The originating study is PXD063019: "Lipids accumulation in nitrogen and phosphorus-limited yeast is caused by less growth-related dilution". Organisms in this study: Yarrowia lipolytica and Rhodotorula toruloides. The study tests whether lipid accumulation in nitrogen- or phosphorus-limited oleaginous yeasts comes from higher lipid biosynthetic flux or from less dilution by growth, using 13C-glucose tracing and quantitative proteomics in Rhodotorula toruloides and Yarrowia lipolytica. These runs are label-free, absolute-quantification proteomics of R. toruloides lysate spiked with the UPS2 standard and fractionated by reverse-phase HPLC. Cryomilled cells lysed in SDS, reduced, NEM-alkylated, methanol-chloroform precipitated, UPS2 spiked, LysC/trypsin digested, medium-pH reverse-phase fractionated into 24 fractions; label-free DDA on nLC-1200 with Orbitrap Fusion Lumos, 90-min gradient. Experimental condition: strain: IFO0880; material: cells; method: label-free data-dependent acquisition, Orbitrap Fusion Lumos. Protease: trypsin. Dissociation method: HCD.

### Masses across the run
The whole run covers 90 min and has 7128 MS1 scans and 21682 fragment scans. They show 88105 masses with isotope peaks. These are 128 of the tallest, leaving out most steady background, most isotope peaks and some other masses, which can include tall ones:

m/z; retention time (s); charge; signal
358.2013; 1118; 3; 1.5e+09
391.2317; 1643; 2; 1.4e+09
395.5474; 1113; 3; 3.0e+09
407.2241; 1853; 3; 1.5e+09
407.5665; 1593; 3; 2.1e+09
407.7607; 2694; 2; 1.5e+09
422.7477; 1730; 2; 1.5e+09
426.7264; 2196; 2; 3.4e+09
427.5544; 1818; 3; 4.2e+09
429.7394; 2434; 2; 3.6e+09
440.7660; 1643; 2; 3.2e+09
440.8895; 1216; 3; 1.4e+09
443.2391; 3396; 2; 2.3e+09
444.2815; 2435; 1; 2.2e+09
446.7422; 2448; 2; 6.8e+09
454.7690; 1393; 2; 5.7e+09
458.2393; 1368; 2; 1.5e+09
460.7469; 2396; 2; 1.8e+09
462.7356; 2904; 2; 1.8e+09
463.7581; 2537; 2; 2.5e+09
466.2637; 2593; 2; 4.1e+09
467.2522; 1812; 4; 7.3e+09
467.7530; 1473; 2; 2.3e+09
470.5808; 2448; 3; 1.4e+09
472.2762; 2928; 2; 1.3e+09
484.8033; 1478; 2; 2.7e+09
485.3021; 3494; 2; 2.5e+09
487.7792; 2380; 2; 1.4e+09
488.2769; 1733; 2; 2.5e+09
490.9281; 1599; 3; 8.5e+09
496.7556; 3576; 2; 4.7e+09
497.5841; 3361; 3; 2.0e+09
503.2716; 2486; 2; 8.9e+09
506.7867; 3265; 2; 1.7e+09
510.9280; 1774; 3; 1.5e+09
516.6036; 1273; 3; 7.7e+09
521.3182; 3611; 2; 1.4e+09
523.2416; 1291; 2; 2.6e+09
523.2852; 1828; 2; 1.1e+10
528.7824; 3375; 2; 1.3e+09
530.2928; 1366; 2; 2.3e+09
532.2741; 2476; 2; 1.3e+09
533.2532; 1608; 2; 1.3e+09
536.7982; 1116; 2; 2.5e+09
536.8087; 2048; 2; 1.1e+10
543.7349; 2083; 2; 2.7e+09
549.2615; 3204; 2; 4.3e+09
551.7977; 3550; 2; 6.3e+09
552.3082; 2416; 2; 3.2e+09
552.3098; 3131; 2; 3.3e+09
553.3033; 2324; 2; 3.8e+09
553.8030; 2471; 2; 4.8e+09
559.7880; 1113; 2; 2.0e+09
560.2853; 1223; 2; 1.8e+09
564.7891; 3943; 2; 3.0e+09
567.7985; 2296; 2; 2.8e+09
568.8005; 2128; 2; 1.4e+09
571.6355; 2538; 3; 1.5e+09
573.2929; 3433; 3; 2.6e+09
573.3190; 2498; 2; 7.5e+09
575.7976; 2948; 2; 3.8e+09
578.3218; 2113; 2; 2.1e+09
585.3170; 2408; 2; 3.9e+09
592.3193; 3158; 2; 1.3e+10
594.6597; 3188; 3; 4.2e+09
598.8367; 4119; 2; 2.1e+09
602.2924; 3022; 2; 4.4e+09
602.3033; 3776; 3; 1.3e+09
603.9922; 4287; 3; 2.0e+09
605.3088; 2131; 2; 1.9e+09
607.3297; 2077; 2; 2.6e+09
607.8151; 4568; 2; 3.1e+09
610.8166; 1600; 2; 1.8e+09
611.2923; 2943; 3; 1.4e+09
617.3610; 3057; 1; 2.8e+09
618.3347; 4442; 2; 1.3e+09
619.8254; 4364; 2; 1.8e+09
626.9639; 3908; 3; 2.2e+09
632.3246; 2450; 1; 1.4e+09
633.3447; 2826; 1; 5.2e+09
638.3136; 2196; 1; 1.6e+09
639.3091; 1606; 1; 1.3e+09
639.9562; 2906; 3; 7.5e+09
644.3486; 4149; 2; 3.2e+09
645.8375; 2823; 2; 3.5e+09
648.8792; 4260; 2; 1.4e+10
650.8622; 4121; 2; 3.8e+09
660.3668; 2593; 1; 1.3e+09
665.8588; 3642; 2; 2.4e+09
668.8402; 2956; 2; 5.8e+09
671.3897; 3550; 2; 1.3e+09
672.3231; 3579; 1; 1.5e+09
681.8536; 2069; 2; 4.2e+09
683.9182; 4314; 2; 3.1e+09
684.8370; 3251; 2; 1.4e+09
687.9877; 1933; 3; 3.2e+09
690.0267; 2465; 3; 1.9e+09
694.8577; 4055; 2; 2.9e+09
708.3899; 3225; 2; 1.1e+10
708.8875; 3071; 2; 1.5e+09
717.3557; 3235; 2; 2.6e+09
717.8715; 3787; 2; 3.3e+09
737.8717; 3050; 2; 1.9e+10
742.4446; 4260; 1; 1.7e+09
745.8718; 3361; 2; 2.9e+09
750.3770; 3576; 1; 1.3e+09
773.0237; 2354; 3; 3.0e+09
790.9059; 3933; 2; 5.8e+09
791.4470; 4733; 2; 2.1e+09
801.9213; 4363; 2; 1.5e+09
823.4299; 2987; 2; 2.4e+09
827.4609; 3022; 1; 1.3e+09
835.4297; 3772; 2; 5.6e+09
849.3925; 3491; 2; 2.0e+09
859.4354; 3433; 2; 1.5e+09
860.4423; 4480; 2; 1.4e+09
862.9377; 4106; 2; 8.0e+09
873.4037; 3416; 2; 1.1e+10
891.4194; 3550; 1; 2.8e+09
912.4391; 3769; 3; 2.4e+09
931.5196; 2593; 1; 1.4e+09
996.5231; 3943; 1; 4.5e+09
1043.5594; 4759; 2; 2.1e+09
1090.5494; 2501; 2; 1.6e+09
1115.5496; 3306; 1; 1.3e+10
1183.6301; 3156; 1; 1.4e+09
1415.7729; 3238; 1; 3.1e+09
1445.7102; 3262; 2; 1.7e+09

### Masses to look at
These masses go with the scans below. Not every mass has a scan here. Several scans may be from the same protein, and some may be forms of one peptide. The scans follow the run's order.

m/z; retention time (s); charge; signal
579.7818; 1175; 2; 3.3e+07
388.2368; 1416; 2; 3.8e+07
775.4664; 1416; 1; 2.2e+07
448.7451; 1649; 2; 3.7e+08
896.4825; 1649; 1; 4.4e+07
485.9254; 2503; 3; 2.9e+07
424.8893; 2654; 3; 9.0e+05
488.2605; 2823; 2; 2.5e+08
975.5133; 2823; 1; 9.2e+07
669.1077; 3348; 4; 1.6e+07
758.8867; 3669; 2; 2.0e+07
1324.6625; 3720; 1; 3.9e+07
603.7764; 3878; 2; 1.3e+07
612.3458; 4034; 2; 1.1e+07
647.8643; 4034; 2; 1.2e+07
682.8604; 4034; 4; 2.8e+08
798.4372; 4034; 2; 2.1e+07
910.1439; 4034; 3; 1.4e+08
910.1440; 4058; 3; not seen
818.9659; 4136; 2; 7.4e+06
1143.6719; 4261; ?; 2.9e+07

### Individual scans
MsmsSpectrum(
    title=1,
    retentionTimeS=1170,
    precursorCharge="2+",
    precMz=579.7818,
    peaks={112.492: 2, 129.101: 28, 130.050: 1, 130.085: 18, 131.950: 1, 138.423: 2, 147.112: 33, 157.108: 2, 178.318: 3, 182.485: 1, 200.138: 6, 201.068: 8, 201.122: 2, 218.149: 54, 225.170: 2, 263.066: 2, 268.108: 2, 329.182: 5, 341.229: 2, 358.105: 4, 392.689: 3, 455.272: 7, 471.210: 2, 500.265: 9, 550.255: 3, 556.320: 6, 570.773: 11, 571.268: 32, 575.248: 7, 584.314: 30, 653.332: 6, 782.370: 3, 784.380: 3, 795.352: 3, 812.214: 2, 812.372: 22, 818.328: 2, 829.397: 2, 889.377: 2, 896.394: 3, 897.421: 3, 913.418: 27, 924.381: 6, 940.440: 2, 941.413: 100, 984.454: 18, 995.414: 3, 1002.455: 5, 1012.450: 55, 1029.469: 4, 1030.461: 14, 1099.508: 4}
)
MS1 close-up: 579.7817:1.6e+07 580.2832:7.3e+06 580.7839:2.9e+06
First choice: RLANEC[+125.0477]EAK
Conf.: 99%
Annotated peaks: 941.41 b7; 1012.45 b8; 218.15 y2; 147.11 y1; 571.27 p-17^2; 584.31 b5; 129.10 y1-18; 913.42 a7; 812.37 b6; 984.45 a8; 130.09 y1-17; 570.77 p-18^2; 575.25 y4; 455.27 b4; 924.38 b7-17; 200.14 y2-18; 556.32 a5; 329.18 y3-18; 1002.46 y8; 358.11 int(EC[+125.0477]); 784.38 a6; 889.38 y7; 201.12 y2-17; 471.21 b7^2; 341.23 b3; 818.33 y6

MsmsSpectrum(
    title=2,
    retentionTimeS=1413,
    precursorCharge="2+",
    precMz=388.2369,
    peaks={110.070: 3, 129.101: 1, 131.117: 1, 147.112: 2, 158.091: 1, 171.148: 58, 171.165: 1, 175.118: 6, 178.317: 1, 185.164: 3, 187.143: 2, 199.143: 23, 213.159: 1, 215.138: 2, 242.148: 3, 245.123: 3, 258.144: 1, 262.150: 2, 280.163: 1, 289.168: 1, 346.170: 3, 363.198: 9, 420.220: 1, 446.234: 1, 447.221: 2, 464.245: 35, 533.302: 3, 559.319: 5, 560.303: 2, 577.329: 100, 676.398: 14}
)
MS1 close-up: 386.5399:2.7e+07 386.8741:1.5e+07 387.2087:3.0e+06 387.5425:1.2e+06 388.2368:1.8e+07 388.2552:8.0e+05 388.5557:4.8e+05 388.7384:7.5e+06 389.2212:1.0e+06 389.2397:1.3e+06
First choice: VVITTSR
Conf.: 99%
Annotated peaks: 577.33 y5; 171.15 a2; 464.25 y4; 199.14 b2; 676.40 y6; 363.20 y3; 175.12 y1; 559.32 y5-18; 346.17 y3-17; 245.12 y2-17; 185.16 int(VI-28); 215.14 int(IT); 560.30 y5-17; 262.15 y2; 447.22 y4-17; 187.14 int(IT-28); 158.09 y1-17; 213.16 int(VI); 446.23 y4-18; 289.17 y5^2; 280.16 y5-18^2

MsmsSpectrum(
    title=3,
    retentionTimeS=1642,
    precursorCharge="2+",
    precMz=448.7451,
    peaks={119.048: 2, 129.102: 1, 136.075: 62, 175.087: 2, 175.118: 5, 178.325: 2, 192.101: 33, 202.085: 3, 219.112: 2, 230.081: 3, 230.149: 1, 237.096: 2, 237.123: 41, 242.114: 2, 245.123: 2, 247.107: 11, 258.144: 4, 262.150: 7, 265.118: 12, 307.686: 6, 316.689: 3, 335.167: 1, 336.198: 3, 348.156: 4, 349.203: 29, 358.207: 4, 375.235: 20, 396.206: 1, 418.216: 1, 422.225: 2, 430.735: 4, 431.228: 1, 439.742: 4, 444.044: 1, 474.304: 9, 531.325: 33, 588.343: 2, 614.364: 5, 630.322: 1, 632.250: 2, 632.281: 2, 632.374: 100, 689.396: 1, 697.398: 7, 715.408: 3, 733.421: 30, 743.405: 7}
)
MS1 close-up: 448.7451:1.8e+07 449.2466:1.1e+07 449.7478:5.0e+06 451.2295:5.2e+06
First choice: YTTGVISR
Conf.: 99%
Annotated peaks: 632.37 y6; 136.08 Y immonium; 237.12 a2; 531.33 y5; 733.42 y7; 375.24 y3; 265.12 b2; 247.11 b2-18; 474.30 y4; 262.15 y2; 307.69 y6-18^2; 614.36 y6-18; 175.12 y1; 258.14 int(TGV); 358.21 y3-17; 348.16 b3-18; 439.74 p-18^2; 316.69 y6^2; 715.41 y7-18; 245.12 y2-17

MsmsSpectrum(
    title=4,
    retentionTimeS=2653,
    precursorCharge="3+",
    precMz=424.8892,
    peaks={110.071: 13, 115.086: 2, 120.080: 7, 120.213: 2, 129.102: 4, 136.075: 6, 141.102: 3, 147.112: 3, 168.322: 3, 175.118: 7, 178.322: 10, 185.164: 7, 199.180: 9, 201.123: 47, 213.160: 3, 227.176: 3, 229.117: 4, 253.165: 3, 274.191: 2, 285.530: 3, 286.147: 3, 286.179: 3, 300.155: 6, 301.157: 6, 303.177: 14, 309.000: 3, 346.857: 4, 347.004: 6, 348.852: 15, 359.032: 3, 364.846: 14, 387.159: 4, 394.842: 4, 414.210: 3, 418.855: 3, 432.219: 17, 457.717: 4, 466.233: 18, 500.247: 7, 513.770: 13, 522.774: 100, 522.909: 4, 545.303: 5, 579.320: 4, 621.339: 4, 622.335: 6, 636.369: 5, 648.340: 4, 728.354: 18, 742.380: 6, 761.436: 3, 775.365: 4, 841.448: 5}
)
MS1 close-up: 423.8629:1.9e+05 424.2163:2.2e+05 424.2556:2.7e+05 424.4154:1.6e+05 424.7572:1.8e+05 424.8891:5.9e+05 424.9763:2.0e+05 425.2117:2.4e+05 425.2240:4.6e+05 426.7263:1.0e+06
First choice: DLIRDDLEQR
Conf.: 99%
Annotated peaks: 522.77 y8^2; 201.12 a2; 466.23 y7^2; 728.35 b6; 432.22 y3; 348.85 y8^3; 303.18 y2; 513.77 y8-18^2; 199.18 int(LI-28); 175.12 y1; 500.25 int(IRDD); 545.30 y4; 841.45 b7; 775.37 y6; 387.16 int(RDD); 579.32 y9^2; 229.12 b2; 457.72 y7-17^2; 286.15 y2-17; 227.18 int(LI); 414.21 y3-18

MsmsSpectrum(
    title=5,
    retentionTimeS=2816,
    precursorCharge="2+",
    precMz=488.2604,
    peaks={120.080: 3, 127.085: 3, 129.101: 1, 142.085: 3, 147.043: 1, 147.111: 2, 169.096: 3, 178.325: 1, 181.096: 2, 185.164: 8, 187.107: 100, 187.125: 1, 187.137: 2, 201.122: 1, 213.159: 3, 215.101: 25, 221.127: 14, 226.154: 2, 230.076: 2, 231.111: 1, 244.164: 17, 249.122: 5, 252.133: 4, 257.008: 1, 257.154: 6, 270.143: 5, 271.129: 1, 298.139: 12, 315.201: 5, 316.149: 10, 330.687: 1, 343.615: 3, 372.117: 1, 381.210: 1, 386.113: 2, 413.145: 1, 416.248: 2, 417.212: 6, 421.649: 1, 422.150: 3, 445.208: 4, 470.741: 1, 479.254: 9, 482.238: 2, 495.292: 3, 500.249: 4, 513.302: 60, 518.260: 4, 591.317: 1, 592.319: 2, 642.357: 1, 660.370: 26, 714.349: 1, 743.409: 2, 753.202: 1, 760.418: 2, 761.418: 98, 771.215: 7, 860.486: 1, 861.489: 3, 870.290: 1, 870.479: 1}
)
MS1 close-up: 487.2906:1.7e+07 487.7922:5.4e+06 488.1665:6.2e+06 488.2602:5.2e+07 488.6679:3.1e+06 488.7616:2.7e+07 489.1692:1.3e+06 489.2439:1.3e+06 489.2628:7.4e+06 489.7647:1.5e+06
First choice: DVTFPTAPK
Conf.: 99%
Annotated peaks: 187.11 a2; 761.42 y7; 513.30 y5; 660.37 y6; 215.10 b2; 244.16 y2; 221.13 int(TF-28); 298.14 b3-18; 316.15 b3; 479.25 p-18^2; 417.21 int(FPTA); 257.15 y5^2; 249.12 int(TF); 315.20 y3; 270.14 int(PTA); 252.13 int(PTA-18); 445.21 b4-18; 169.10 int(AP); 495.29 y5-18; 120.08 F immonium; 226.15 y2-18; 416.25 y4; 743.41 y7-18; 147.11 y1; 330.69 y6^2; 129.10 y1-18; 231.11 int(TF-18); 714.35 b7-18; 642.36 y6-18; 381.21 y7^2; 860.49 y8; 201.12 int(VT)

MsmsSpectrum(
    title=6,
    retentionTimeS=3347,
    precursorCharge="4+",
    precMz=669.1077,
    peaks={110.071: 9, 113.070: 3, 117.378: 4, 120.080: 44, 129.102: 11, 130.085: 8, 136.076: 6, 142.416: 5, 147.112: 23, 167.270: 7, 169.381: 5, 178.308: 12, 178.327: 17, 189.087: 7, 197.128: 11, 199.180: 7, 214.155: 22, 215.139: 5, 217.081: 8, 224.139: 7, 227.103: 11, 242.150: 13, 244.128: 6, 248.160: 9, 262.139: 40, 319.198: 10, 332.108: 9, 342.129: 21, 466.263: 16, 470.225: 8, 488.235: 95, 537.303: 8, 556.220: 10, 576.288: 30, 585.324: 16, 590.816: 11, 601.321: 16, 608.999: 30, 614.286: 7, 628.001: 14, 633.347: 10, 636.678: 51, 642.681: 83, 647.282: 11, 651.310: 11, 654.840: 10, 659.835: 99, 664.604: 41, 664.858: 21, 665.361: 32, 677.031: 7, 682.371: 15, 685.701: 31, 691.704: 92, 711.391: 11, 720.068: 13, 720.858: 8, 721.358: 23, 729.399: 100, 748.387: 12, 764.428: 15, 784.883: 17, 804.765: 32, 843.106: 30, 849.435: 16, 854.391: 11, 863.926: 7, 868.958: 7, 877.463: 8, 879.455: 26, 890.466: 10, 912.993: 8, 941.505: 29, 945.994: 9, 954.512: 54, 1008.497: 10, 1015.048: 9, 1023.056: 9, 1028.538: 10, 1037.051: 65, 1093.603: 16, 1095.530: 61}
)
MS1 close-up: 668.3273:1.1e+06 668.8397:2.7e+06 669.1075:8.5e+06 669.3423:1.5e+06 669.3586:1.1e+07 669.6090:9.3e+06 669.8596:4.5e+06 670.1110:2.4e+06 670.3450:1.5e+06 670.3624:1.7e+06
First choice: ARRPSSQFLRPAAVSEATFLPEDK
Conf.: 90%
Annotated peaks: 729.40 b20^3; 488.24 y4; 691.70 b19^3; 642.68 b18^3; 1037.05 b19^2; 954.51 b18-18^2; 120.08 F immonium; 664.60 p-18^4; 262.14 y2; 804.77 b22^3; 843.11 b23^3; 609.00 b17^3; 147.11 y1; 664.86 p-18^4 isotope; 342.13 int(PED); 585.32 b16^3; 849.44 y7; 601.32 y5; 1093.60 b20^2; 242.15 int(AAV); 748.39 y6; 129.10 y1-18; 227.10 int(PE); 711.39 b13-17^2; 1028.54 b19-17^2; 945.99 y17^2; 470.23 y4-18; 217.08 int(SE); 912.99 b17^2; 130.09 y1-17; 868.96 b16-17^2; 189.09 int(SE-28); 244.13 y2-18

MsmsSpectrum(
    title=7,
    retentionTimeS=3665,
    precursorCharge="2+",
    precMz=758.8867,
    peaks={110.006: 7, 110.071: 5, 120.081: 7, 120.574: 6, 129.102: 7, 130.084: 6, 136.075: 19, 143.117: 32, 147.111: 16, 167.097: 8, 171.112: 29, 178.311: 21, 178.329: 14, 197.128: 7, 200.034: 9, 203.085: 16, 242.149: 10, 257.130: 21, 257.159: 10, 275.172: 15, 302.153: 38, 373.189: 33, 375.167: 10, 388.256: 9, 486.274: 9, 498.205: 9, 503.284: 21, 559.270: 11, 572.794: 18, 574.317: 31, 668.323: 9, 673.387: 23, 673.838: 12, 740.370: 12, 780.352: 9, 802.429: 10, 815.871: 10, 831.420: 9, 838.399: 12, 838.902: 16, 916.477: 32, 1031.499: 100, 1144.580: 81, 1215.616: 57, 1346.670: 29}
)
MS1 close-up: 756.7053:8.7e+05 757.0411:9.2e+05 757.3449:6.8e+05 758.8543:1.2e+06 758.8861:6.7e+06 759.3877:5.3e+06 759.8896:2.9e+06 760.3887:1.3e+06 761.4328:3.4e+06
First choice: AVMALDNEVADLQK
Conf.: 99%
Annotated peaks: 1031.50 y9; 1144.58 y10; 1215.62 y11; 302.15 b3; 373.19 b4; 916.48 y8; 143.12 a2; 574.32 y5; 1346.67 y12; 171.11 b2; 673.39 y6; 503.28 y4; 572.79 y10^2; 147.11 y1; 203.09 int(MA); 275.17 y2; 673.84 y12^2; 802.43 y7; 257.16 y2-18; 242.15 int(LQ); 486.27 b5; 388.26 y3; 129.10 y1-18; 130.08 y1-17

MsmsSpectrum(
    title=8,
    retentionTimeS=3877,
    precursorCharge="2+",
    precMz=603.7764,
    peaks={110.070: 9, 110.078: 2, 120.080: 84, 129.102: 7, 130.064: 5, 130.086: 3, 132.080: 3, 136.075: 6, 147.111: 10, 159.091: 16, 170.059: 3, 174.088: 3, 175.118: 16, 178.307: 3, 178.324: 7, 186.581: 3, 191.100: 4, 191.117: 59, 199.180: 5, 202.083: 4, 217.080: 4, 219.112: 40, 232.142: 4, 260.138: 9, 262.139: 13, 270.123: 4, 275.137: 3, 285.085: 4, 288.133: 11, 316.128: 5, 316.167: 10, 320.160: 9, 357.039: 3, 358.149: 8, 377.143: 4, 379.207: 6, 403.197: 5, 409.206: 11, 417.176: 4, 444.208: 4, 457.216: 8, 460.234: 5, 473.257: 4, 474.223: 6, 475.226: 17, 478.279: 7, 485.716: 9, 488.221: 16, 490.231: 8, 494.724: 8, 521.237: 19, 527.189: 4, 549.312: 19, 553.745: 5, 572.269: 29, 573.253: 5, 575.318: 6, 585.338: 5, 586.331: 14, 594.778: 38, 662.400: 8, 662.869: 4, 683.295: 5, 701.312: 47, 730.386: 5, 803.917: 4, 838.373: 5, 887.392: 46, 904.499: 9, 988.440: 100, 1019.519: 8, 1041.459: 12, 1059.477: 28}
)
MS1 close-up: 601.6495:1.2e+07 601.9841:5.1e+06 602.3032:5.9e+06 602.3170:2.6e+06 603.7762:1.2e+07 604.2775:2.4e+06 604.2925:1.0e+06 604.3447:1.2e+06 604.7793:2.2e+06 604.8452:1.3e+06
First choice: FATWEYFDK
Conf.: 99%
Annotated peaks: 988.44 y7; 120.08 F immonium; 191.12 a2; 701.31 y5; 887.39 y6; 219.11 b2; 572.27 y4; 1059.48 y8; 521.24 y8-18^2; 159.09 W immonium; 262.14 y2; 1041.46 y8-18; 288.13 int(TW); 409.21 y3; 147.11 y1; 260.14 int(TW-28); 320.16 b3; 485.72 y7-18^2; 494.72 y7^2; 129.10 y1-18; 136.08 Y immonium; 316.13 int(WE); 683.30 y5-18; 417.18 int(TWE); 270.12 int(TW-18); 130.09 y1-17

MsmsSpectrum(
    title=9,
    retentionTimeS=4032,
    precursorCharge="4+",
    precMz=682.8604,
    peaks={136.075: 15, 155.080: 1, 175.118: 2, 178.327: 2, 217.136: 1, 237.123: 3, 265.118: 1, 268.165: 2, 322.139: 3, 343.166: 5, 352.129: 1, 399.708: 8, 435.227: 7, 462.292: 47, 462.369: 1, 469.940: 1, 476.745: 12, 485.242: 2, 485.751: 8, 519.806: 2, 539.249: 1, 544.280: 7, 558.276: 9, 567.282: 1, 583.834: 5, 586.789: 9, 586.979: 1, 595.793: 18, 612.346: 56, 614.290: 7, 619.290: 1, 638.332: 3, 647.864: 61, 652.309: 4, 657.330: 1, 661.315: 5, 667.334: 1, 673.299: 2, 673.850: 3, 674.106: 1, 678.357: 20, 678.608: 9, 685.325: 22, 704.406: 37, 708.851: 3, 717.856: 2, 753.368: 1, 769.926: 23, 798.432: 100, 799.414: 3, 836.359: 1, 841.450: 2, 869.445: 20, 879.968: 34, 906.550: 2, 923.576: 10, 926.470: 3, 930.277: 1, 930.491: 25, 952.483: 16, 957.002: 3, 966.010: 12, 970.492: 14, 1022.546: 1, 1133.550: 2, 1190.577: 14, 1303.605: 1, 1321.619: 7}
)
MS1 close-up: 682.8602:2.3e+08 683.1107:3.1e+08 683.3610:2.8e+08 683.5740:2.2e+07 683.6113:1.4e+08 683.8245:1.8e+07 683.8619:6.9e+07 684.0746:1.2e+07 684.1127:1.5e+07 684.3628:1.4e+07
First choice: RQEAEALATYGMLAGQDPTIAPLRR
Conf.: 99%
Annotated peaks: 798.43 y15^2; 647.86 y12^2; 612.35 y11^2; 462.29 y8^2; 704.41 y13^2; 879.97 y16^2; 930.49 y17^2; 769.93 y14^2; 685.33 b6; 678.36 p-18^4; 869.45 b8; 595.79 b11^2; 952.48 b9-18; 136.08 Y immonium; 1190.58 b11; 970.49 b9; 476.75 b9-18^2; 966.01 y18^2; 923.58 y8; 586.79 b11-18^2; 558.28 b10-18^2; 678.61 p-17^4; 399.71 b7^2; 485.75 b9^2; 614.29 b5; 1321.62 b12; 435.23 b8^2; 583.83 y10^2; 661.32 b12^2; 343.17 b6^2; 652.31 b12-18^2; 957.00 y18-18^2; 322.14 int(TYG); 237.12 int(TY-28); 708.85 b13-18^2; 1133.55 b10; 906.55 y8-17; 519.81 y9^2; 717.86 b13^2; 485.24 b4; 175.12 y1; 841.45 a8; 1022.55 y19^2; 265.12 int(TY); 567.28 b10^2; 469.94 y13^3; 586.98 y16^3; 1303.61 b12-18; 753.37 b14^2; 657.33 a6

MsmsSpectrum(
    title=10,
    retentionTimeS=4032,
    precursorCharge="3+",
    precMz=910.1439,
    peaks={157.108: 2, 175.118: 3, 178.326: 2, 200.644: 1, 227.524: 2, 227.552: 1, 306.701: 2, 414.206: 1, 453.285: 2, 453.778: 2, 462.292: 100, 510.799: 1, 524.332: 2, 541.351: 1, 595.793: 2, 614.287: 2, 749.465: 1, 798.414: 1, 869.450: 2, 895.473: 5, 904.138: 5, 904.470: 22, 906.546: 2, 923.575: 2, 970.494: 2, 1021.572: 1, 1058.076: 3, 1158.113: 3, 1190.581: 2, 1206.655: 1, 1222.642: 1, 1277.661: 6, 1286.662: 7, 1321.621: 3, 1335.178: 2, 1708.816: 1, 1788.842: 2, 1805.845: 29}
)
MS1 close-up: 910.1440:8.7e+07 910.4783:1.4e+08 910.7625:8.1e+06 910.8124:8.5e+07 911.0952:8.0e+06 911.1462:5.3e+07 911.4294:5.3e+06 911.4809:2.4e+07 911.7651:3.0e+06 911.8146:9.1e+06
Same neutral mass as scan 9, in a different charge state and at about the same time. The peaks in common include scan 9's b8, b9, b11, b11^2, b12, y1, y8 and y8^2.
First choice: RQEAEALATYGMLAGQDPTIAPLRR
Conf.: 99%
Annotated peaks: 462.29 y8^2; 1805.85 b17; 904.47 p-17^3; 1286.66 y24^2; 1277.66 b24^2; 904.14 p-18^3; 175.12 y1; 1158.11 y22^2; 1058.08 y20^2; 1321.62 b12; 595.79 b11^2; 906.55 y8-17; 923.58 y8; 306.70 y5^2; 453.78 y8-17^2; 1190.58 b11; 614.29 b5; 970.49 b9; 1788.84 b17-17; 453.29 y8-18^2; 524.33 y4-17; 869.45 b8; 157.11 y1-18; 1021.57 y9-17; 798.41 b7; 1206.66 y11-17; 541.35 y4; 414.21 b3; 510.80 y9-18^2; 1222.64 y23^2

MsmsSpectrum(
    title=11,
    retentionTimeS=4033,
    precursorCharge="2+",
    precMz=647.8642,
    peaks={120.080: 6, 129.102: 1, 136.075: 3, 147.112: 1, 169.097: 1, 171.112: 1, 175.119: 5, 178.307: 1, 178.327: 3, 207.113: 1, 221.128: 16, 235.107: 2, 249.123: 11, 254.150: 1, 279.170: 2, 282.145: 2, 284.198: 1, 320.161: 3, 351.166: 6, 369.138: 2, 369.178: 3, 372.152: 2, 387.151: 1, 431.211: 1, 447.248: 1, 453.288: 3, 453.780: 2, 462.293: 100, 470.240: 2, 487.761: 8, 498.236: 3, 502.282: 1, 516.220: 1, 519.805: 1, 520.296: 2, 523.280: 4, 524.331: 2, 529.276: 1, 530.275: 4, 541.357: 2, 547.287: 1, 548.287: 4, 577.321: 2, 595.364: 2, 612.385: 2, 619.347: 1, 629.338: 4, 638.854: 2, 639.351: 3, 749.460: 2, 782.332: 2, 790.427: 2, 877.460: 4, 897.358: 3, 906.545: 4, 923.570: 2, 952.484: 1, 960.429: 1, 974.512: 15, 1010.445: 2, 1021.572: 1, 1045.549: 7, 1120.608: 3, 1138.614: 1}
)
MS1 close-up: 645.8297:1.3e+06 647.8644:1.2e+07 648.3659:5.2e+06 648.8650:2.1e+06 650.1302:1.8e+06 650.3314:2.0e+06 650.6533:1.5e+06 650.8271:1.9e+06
Compared with scan 10, the neutral mass is about 1433.70 Da lighter. The two peak together, so the shorter may have broken off the longer in the ion source. Recurring here: scan 10's y1, y4, y8 and y8^2. Moved by the same mass: that scan's b17 to 372.15 (b4 here).
First choice: AGQDPTIAPLRR
Conf.: 85%
Other candidates: something unlisted (prob. 15%)
Annotated peaks: 462.29 y8^2; 175.12 y1; 906.55 y8-17; 1120.61 b11; 639.35 p-17^2; 453.29 y8-18^2; 372.15 b4; 923.57 y8; 638.85 p-18^2; 453.78 y8-17^2; 524.33 y4-17; 595.36 y5-17; 541.36 y4; 519.81 y9^2; 1021.57 y9-17; 169.10 int(AP)

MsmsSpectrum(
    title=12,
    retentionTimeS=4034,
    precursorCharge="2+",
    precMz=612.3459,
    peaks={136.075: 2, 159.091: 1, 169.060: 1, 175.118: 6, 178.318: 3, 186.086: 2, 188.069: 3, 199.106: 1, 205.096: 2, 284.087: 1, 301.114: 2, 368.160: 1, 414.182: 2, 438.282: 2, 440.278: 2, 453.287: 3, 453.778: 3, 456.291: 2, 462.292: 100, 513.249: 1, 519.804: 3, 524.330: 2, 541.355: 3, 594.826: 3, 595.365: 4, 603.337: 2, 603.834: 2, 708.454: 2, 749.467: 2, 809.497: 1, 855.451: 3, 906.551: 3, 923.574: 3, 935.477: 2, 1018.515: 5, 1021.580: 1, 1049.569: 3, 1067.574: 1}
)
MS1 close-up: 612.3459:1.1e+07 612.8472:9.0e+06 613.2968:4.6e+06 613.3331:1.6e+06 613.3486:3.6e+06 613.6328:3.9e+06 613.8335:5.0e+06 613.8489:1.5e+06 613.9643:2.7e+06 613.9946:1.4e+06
Compared with scan 11, this peptide measures about 71.04 Da lighter. The two peak together, so the shorter may have broken off the longer in the ion source. Recurring here: scan 11's y1, y4, y8, y8^2 and y9^2. Moved by the same mass: scan 11's b4 to 301.11 (b3 here), b11 to 1049.57 (b10 here).
First choice: GQDPTIAPLRR
Conf.: 85%
Other candidates: something unlisted (prob. 15%)
Annotated peaks: 462.29 y8^2; 175.12 y1; 595.37 y5-17; 453.29 y8-18^2; 541.36 y4; 906.55 y8-17; 453.78 y8-17^2; 923.57 y8; 1049.57 b10; 519.80 y9^2; 524.33 y4-17; 186.09 b2; 603.83 p-17^2; 438.28 int(APLR); 708.45 y6-17; 301.11 b3; 603.34 p-18^2; 284.09 b3-17; 809.50 y7-17; 169.06 b2-17; 199.11 int(PT); 1021.58 y9-17

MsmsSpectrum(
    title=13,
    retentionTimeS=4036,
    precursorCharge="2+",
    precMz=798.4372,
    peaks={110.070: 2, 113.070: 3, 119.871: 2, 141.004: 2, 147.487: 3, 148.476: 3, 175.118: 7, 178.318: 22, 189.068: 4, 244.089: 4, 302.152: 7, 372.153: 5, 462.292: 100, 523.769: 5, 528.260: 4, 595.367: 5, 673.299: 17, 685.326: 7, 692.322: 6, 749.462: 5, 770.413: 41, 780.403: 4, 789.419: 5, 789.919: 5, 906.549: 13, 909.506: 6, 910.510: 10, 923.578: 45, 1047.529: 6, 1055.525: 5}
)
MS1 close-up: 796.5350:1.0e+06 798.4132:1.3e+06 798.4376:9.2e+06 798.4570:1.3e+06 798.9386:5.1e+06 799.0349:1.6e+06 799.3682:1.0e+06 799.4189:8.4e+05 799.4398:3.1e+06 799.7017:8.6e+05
Relative to scan 11, this peptide measures about 301.15 Da heavier. The two peak together, so the shorter may have broken off the longer in the ion source. Recurring here: that scan's y1, y8 and y8^2. Moved by the same mass: that scan's b4 to 673.30 (b7 here).
First choice: GMLAGQDPTIAPLRR
Conf.: 90%
Annotated peaks: 462.29 y8^2; 923.58 y8; 673.30 b7; 906.55 y8-17; 175.12 y1; 302.15 b3; 1055.53 b11; 595.37 y5-17; 789.92 p-17^2; 789.42 p-18^2; 372.15 int(AGQD); 189.07 b2

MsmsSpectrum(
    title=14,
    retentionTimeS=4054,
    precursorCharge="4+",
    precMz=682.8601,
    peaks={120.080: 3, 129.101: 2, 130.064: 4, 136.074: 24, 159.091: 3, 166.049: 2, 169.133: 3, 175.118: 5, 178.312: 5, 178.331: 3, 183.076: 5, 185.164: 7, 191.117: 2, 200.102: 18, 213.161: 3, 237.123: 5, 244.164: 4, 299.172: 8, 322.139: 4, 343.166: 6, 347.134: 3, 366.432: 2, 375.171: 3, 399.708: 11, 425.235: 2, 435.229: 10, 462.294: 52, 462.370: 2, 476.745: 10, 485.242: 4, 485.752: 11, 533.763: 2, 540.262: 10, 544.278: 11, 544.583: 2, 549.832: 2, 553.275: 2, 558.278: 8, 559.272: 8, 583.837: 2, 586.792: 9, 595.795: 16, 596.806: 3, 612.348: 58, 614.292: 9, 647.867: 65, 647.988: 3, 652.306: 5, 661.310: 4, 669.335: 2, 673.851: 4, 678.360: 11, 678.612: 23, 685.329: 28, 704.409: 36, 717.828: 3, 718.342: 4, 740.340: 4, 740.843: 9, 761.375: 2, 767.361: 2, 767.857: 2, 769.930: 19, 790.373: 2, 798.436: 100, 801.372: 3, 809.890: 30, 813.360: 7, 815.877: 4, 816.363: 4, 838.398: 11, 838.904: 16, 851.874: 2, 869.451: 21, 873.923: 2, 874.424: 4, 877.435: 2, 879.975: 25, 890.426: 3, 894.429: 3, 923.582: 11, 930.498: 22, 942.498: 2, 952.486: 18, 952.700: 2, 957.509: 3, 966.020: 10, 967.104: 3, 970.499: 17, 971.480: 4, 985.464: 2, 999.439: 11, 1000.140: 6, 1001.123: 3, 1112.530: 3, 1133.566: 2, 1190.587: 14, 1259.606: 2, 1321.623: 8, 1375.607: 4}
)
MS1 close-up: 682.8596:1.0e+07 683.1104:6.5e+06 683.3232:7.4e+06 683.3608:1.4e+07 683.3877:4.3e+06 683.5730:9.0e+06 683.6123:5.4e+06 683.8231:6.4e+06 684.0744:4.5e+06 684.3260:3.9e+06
The same precursor as scan 9 and at about the same time. Shared peaks include that scan's y11^2, y12^2, y13^2, y14^2, y15^2, y16^2, y17^2 and y18^2.
First choice: RQEAEALATYGMLAGQDPTIAPLRR
Conf.: 99%
Annotated peaks: 798.44 y15^2; 647.87 y12^2; 612.35 y11^2; 462.29 y8^2; 704.41 y13^2; 685.33 b6; 879.98 y16^2; 136.07 Y immonium; 678.61 p-17^4; 930.50 y17^2; 869.45 b8; 769.93 y14^2; 952.49 b9-18; 970.50 b9; 595.80 b11^2; 1190.59 b11; 399.71 b7^2; 678.36 p-18^4; 923.58 y8; 485.75 b9^2; 476.75 b9-18^2; 966.02 y18^2; 435.23 b8^2; 614.29 b5; 586.79 b11-18^2; 1321.62 b12; 558.28 b10-18^2; 343.17 b6^2; 652.31 b12-18^2; 175.12 y1; 661.31 b12^2; 485.24 b4; 322.14 int(TYG); 894.43 b17-18^2; 957.51 y18-17^2; 942.50 a9; 1133.57 b10; 583.84 y10^2

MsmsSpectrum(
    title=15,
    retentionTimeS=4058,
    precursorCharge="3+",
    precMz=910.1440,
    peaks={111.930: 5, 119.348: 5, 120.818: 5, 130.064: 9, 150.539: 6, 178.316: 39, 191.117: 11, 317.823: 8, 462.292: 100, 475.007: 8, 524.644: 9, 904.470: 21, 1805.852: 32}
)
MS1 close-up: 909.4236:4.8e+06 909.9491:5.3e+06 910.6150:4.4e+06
First choice: RQEAEALATYGMLAGQDPTIAPLRR
Conf.: 60%
Other candidates: something unlisted (prob. 40%)
Annotated peaks: 462.29 y8^2; 1805.85 b17; 904.47 p-17^3

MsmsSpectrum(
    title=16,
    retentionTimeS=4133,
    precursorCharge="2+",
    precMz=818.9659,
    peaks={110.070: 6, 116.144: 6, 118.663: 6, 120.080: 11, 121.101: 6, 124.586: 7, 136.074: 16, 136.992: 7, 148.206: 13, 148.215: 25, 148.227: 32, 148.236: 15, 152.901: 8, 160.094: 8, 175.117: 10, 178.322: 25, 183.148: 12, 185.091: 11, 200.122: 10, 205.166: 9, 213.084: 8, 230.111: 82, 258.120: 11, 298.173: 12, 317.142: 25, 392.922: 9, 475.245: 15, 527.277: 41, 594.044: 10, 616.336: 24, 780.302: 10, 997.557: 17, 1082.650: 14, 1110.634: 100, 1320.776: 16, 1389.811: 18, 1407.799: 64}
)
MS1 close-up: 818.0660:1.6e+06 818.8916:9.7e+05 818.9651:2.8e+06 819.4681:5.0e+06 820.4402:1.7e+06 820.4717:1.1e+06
First choice: LTTRPTEVVLPLSPN
Conf.: 90%
Annotated peaks: 1110.63 b10; 230.11 y2; 1407.80 b13; 527.28 y5; 317.14 y3; 997.56 b9; 1320.78 b12; 1082.65 a10; 298.17 b3-18; 185.09 int(SP); 213.08 y2-17

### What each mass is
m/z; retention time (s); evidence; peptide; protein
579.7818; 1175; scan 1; RLANEC[+125.0477]EAK; Fatty acid synthase subunit alpha (A0A0K3C4G6)
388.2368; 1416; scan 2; VVITTSR; Fatty acid synthase subunit alpha (A0A0K3C4G6)
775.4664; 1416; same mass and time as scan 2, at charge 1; VVITTSR; Fatty acid synthase subunit alpha (A0A0K3C4G6)
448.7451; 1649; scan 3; YTTGVISR; Fatty acid synthase subunit alpha (A0A0K3C4G6)
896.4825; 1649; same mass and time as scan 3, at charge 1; YTTGVISR; Fatty acid synthase subunit alpha (A0A0K3C4G6)
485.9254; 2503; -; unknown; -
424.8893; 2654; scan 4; DLIRDDLEQR; BY PROTMAP: gi|472588285|gb|EMS25757.1| Globin domain containing protein [Rhodosporidium toruloides NP11] gi|647396072|emb|CDR38094.1| RHTO0S03e03400g1_1 [Rhodosporidium toruloides] (A0A0K3CHN7)
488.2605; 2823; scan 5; DVTFPTAPK; Fatty acid synthase subunit alpha (A0A0K3C4G6)
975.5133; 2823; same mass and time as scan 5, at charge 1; DVTFPTAPK; Fatty acid synthase subunit alpha (A0A0K3C4G6)
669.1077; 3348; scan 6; ARRPSSQFLRPAAVSEATFLPEDK; Fatty acid synthase subunit alpha (A0A0K3C4G6)
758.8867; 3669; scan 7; AVMALDNEVADLQK; BY PROTMAP: gi|472588285|gb|EMS25757.1| Globin domain containing protein [Rhodosporidium toruloides NP11] gi|647396072|emb|CDR38094.1| RHTO0S03e03400g1_1 [Rhodosporidium toruloides] (A0A0K3CHN7)
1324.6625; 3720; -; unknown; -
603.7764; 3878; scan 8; FATWEYFDK; BY PROTMAP: gi|472588285|gb|EMS25757.1| Globin domain containing protein [Rhodosporidium toruloides NP11] gi|647396072|emb|CDR38094.1| RHTO0S03e03400g1_1 [Rhodosporidium toruloides] (A0A0K3CHN7)
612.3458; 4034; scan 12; GQDPTIAPLRR; Fatty acid synthase subunit alpha (A0A0K3C4G6)
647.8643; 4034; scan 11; AGQDPTIAPLRR; Fatty acid synthase subunit alpha (A0A0K3C4G6)
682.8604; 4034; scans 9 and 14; RQEAEALATYGMLAGQDPTIAPLRR; Fatty acid synthase subunit alpha (A0A0K3C4G6)
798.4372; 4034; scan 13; GMLAGQDPTIAPLRR; Fatty acid synthase subunit alpha (A0A0K3C4G6)
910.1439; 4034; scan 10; RQEAEALATYGMLAGQDPTIAPLRR; Fatty acid synthase subunit alpha (A0A0K3C4G6)
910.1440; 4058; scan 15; RQEAEALATYGMLAGQDPTIAPLRR (uncertain); Fatty acid synthase subunit alpha (A0A0K3C4G6), if the peptide is right
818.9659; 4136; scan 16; LTTRPTEVVLPLSPN; Fatty acid synthase subunit alpha (A0A0K3C4G6)
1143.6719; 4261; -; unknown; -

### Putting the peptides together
- Scans 1, 2, 3, 5, 6, 9, 10, 11, 12, 13, 14 and 16: 10 peptides of Fatty acid synthase subunit alpha (FGENESH: predicted gene_1.360, A0A0K3C4G6). These scans cover residues 1106-1113, 1158-1166, 1562-1570, 1667-1690, 1758-1764, 1868-1882 and 2550-2574 of its 2928 residues. Scan 15 may belong here too.
- Scans 4, 7 and 8: 3 peptides of BY PROTMAP: gi|472588285|gb|EMS25757.1| Globin domain containing protein [Rhodosporidium toruloides NP11] gi|647396072|emb|CDR38094.1| RHTO0S03e03400g1_1 [Rhodosporidium toruloides] (FGENESH: predicted gene_8.174, A0A0K3CHN7). These scans cover residues 15-24, 121-129 and 170-183 of its 227 residues.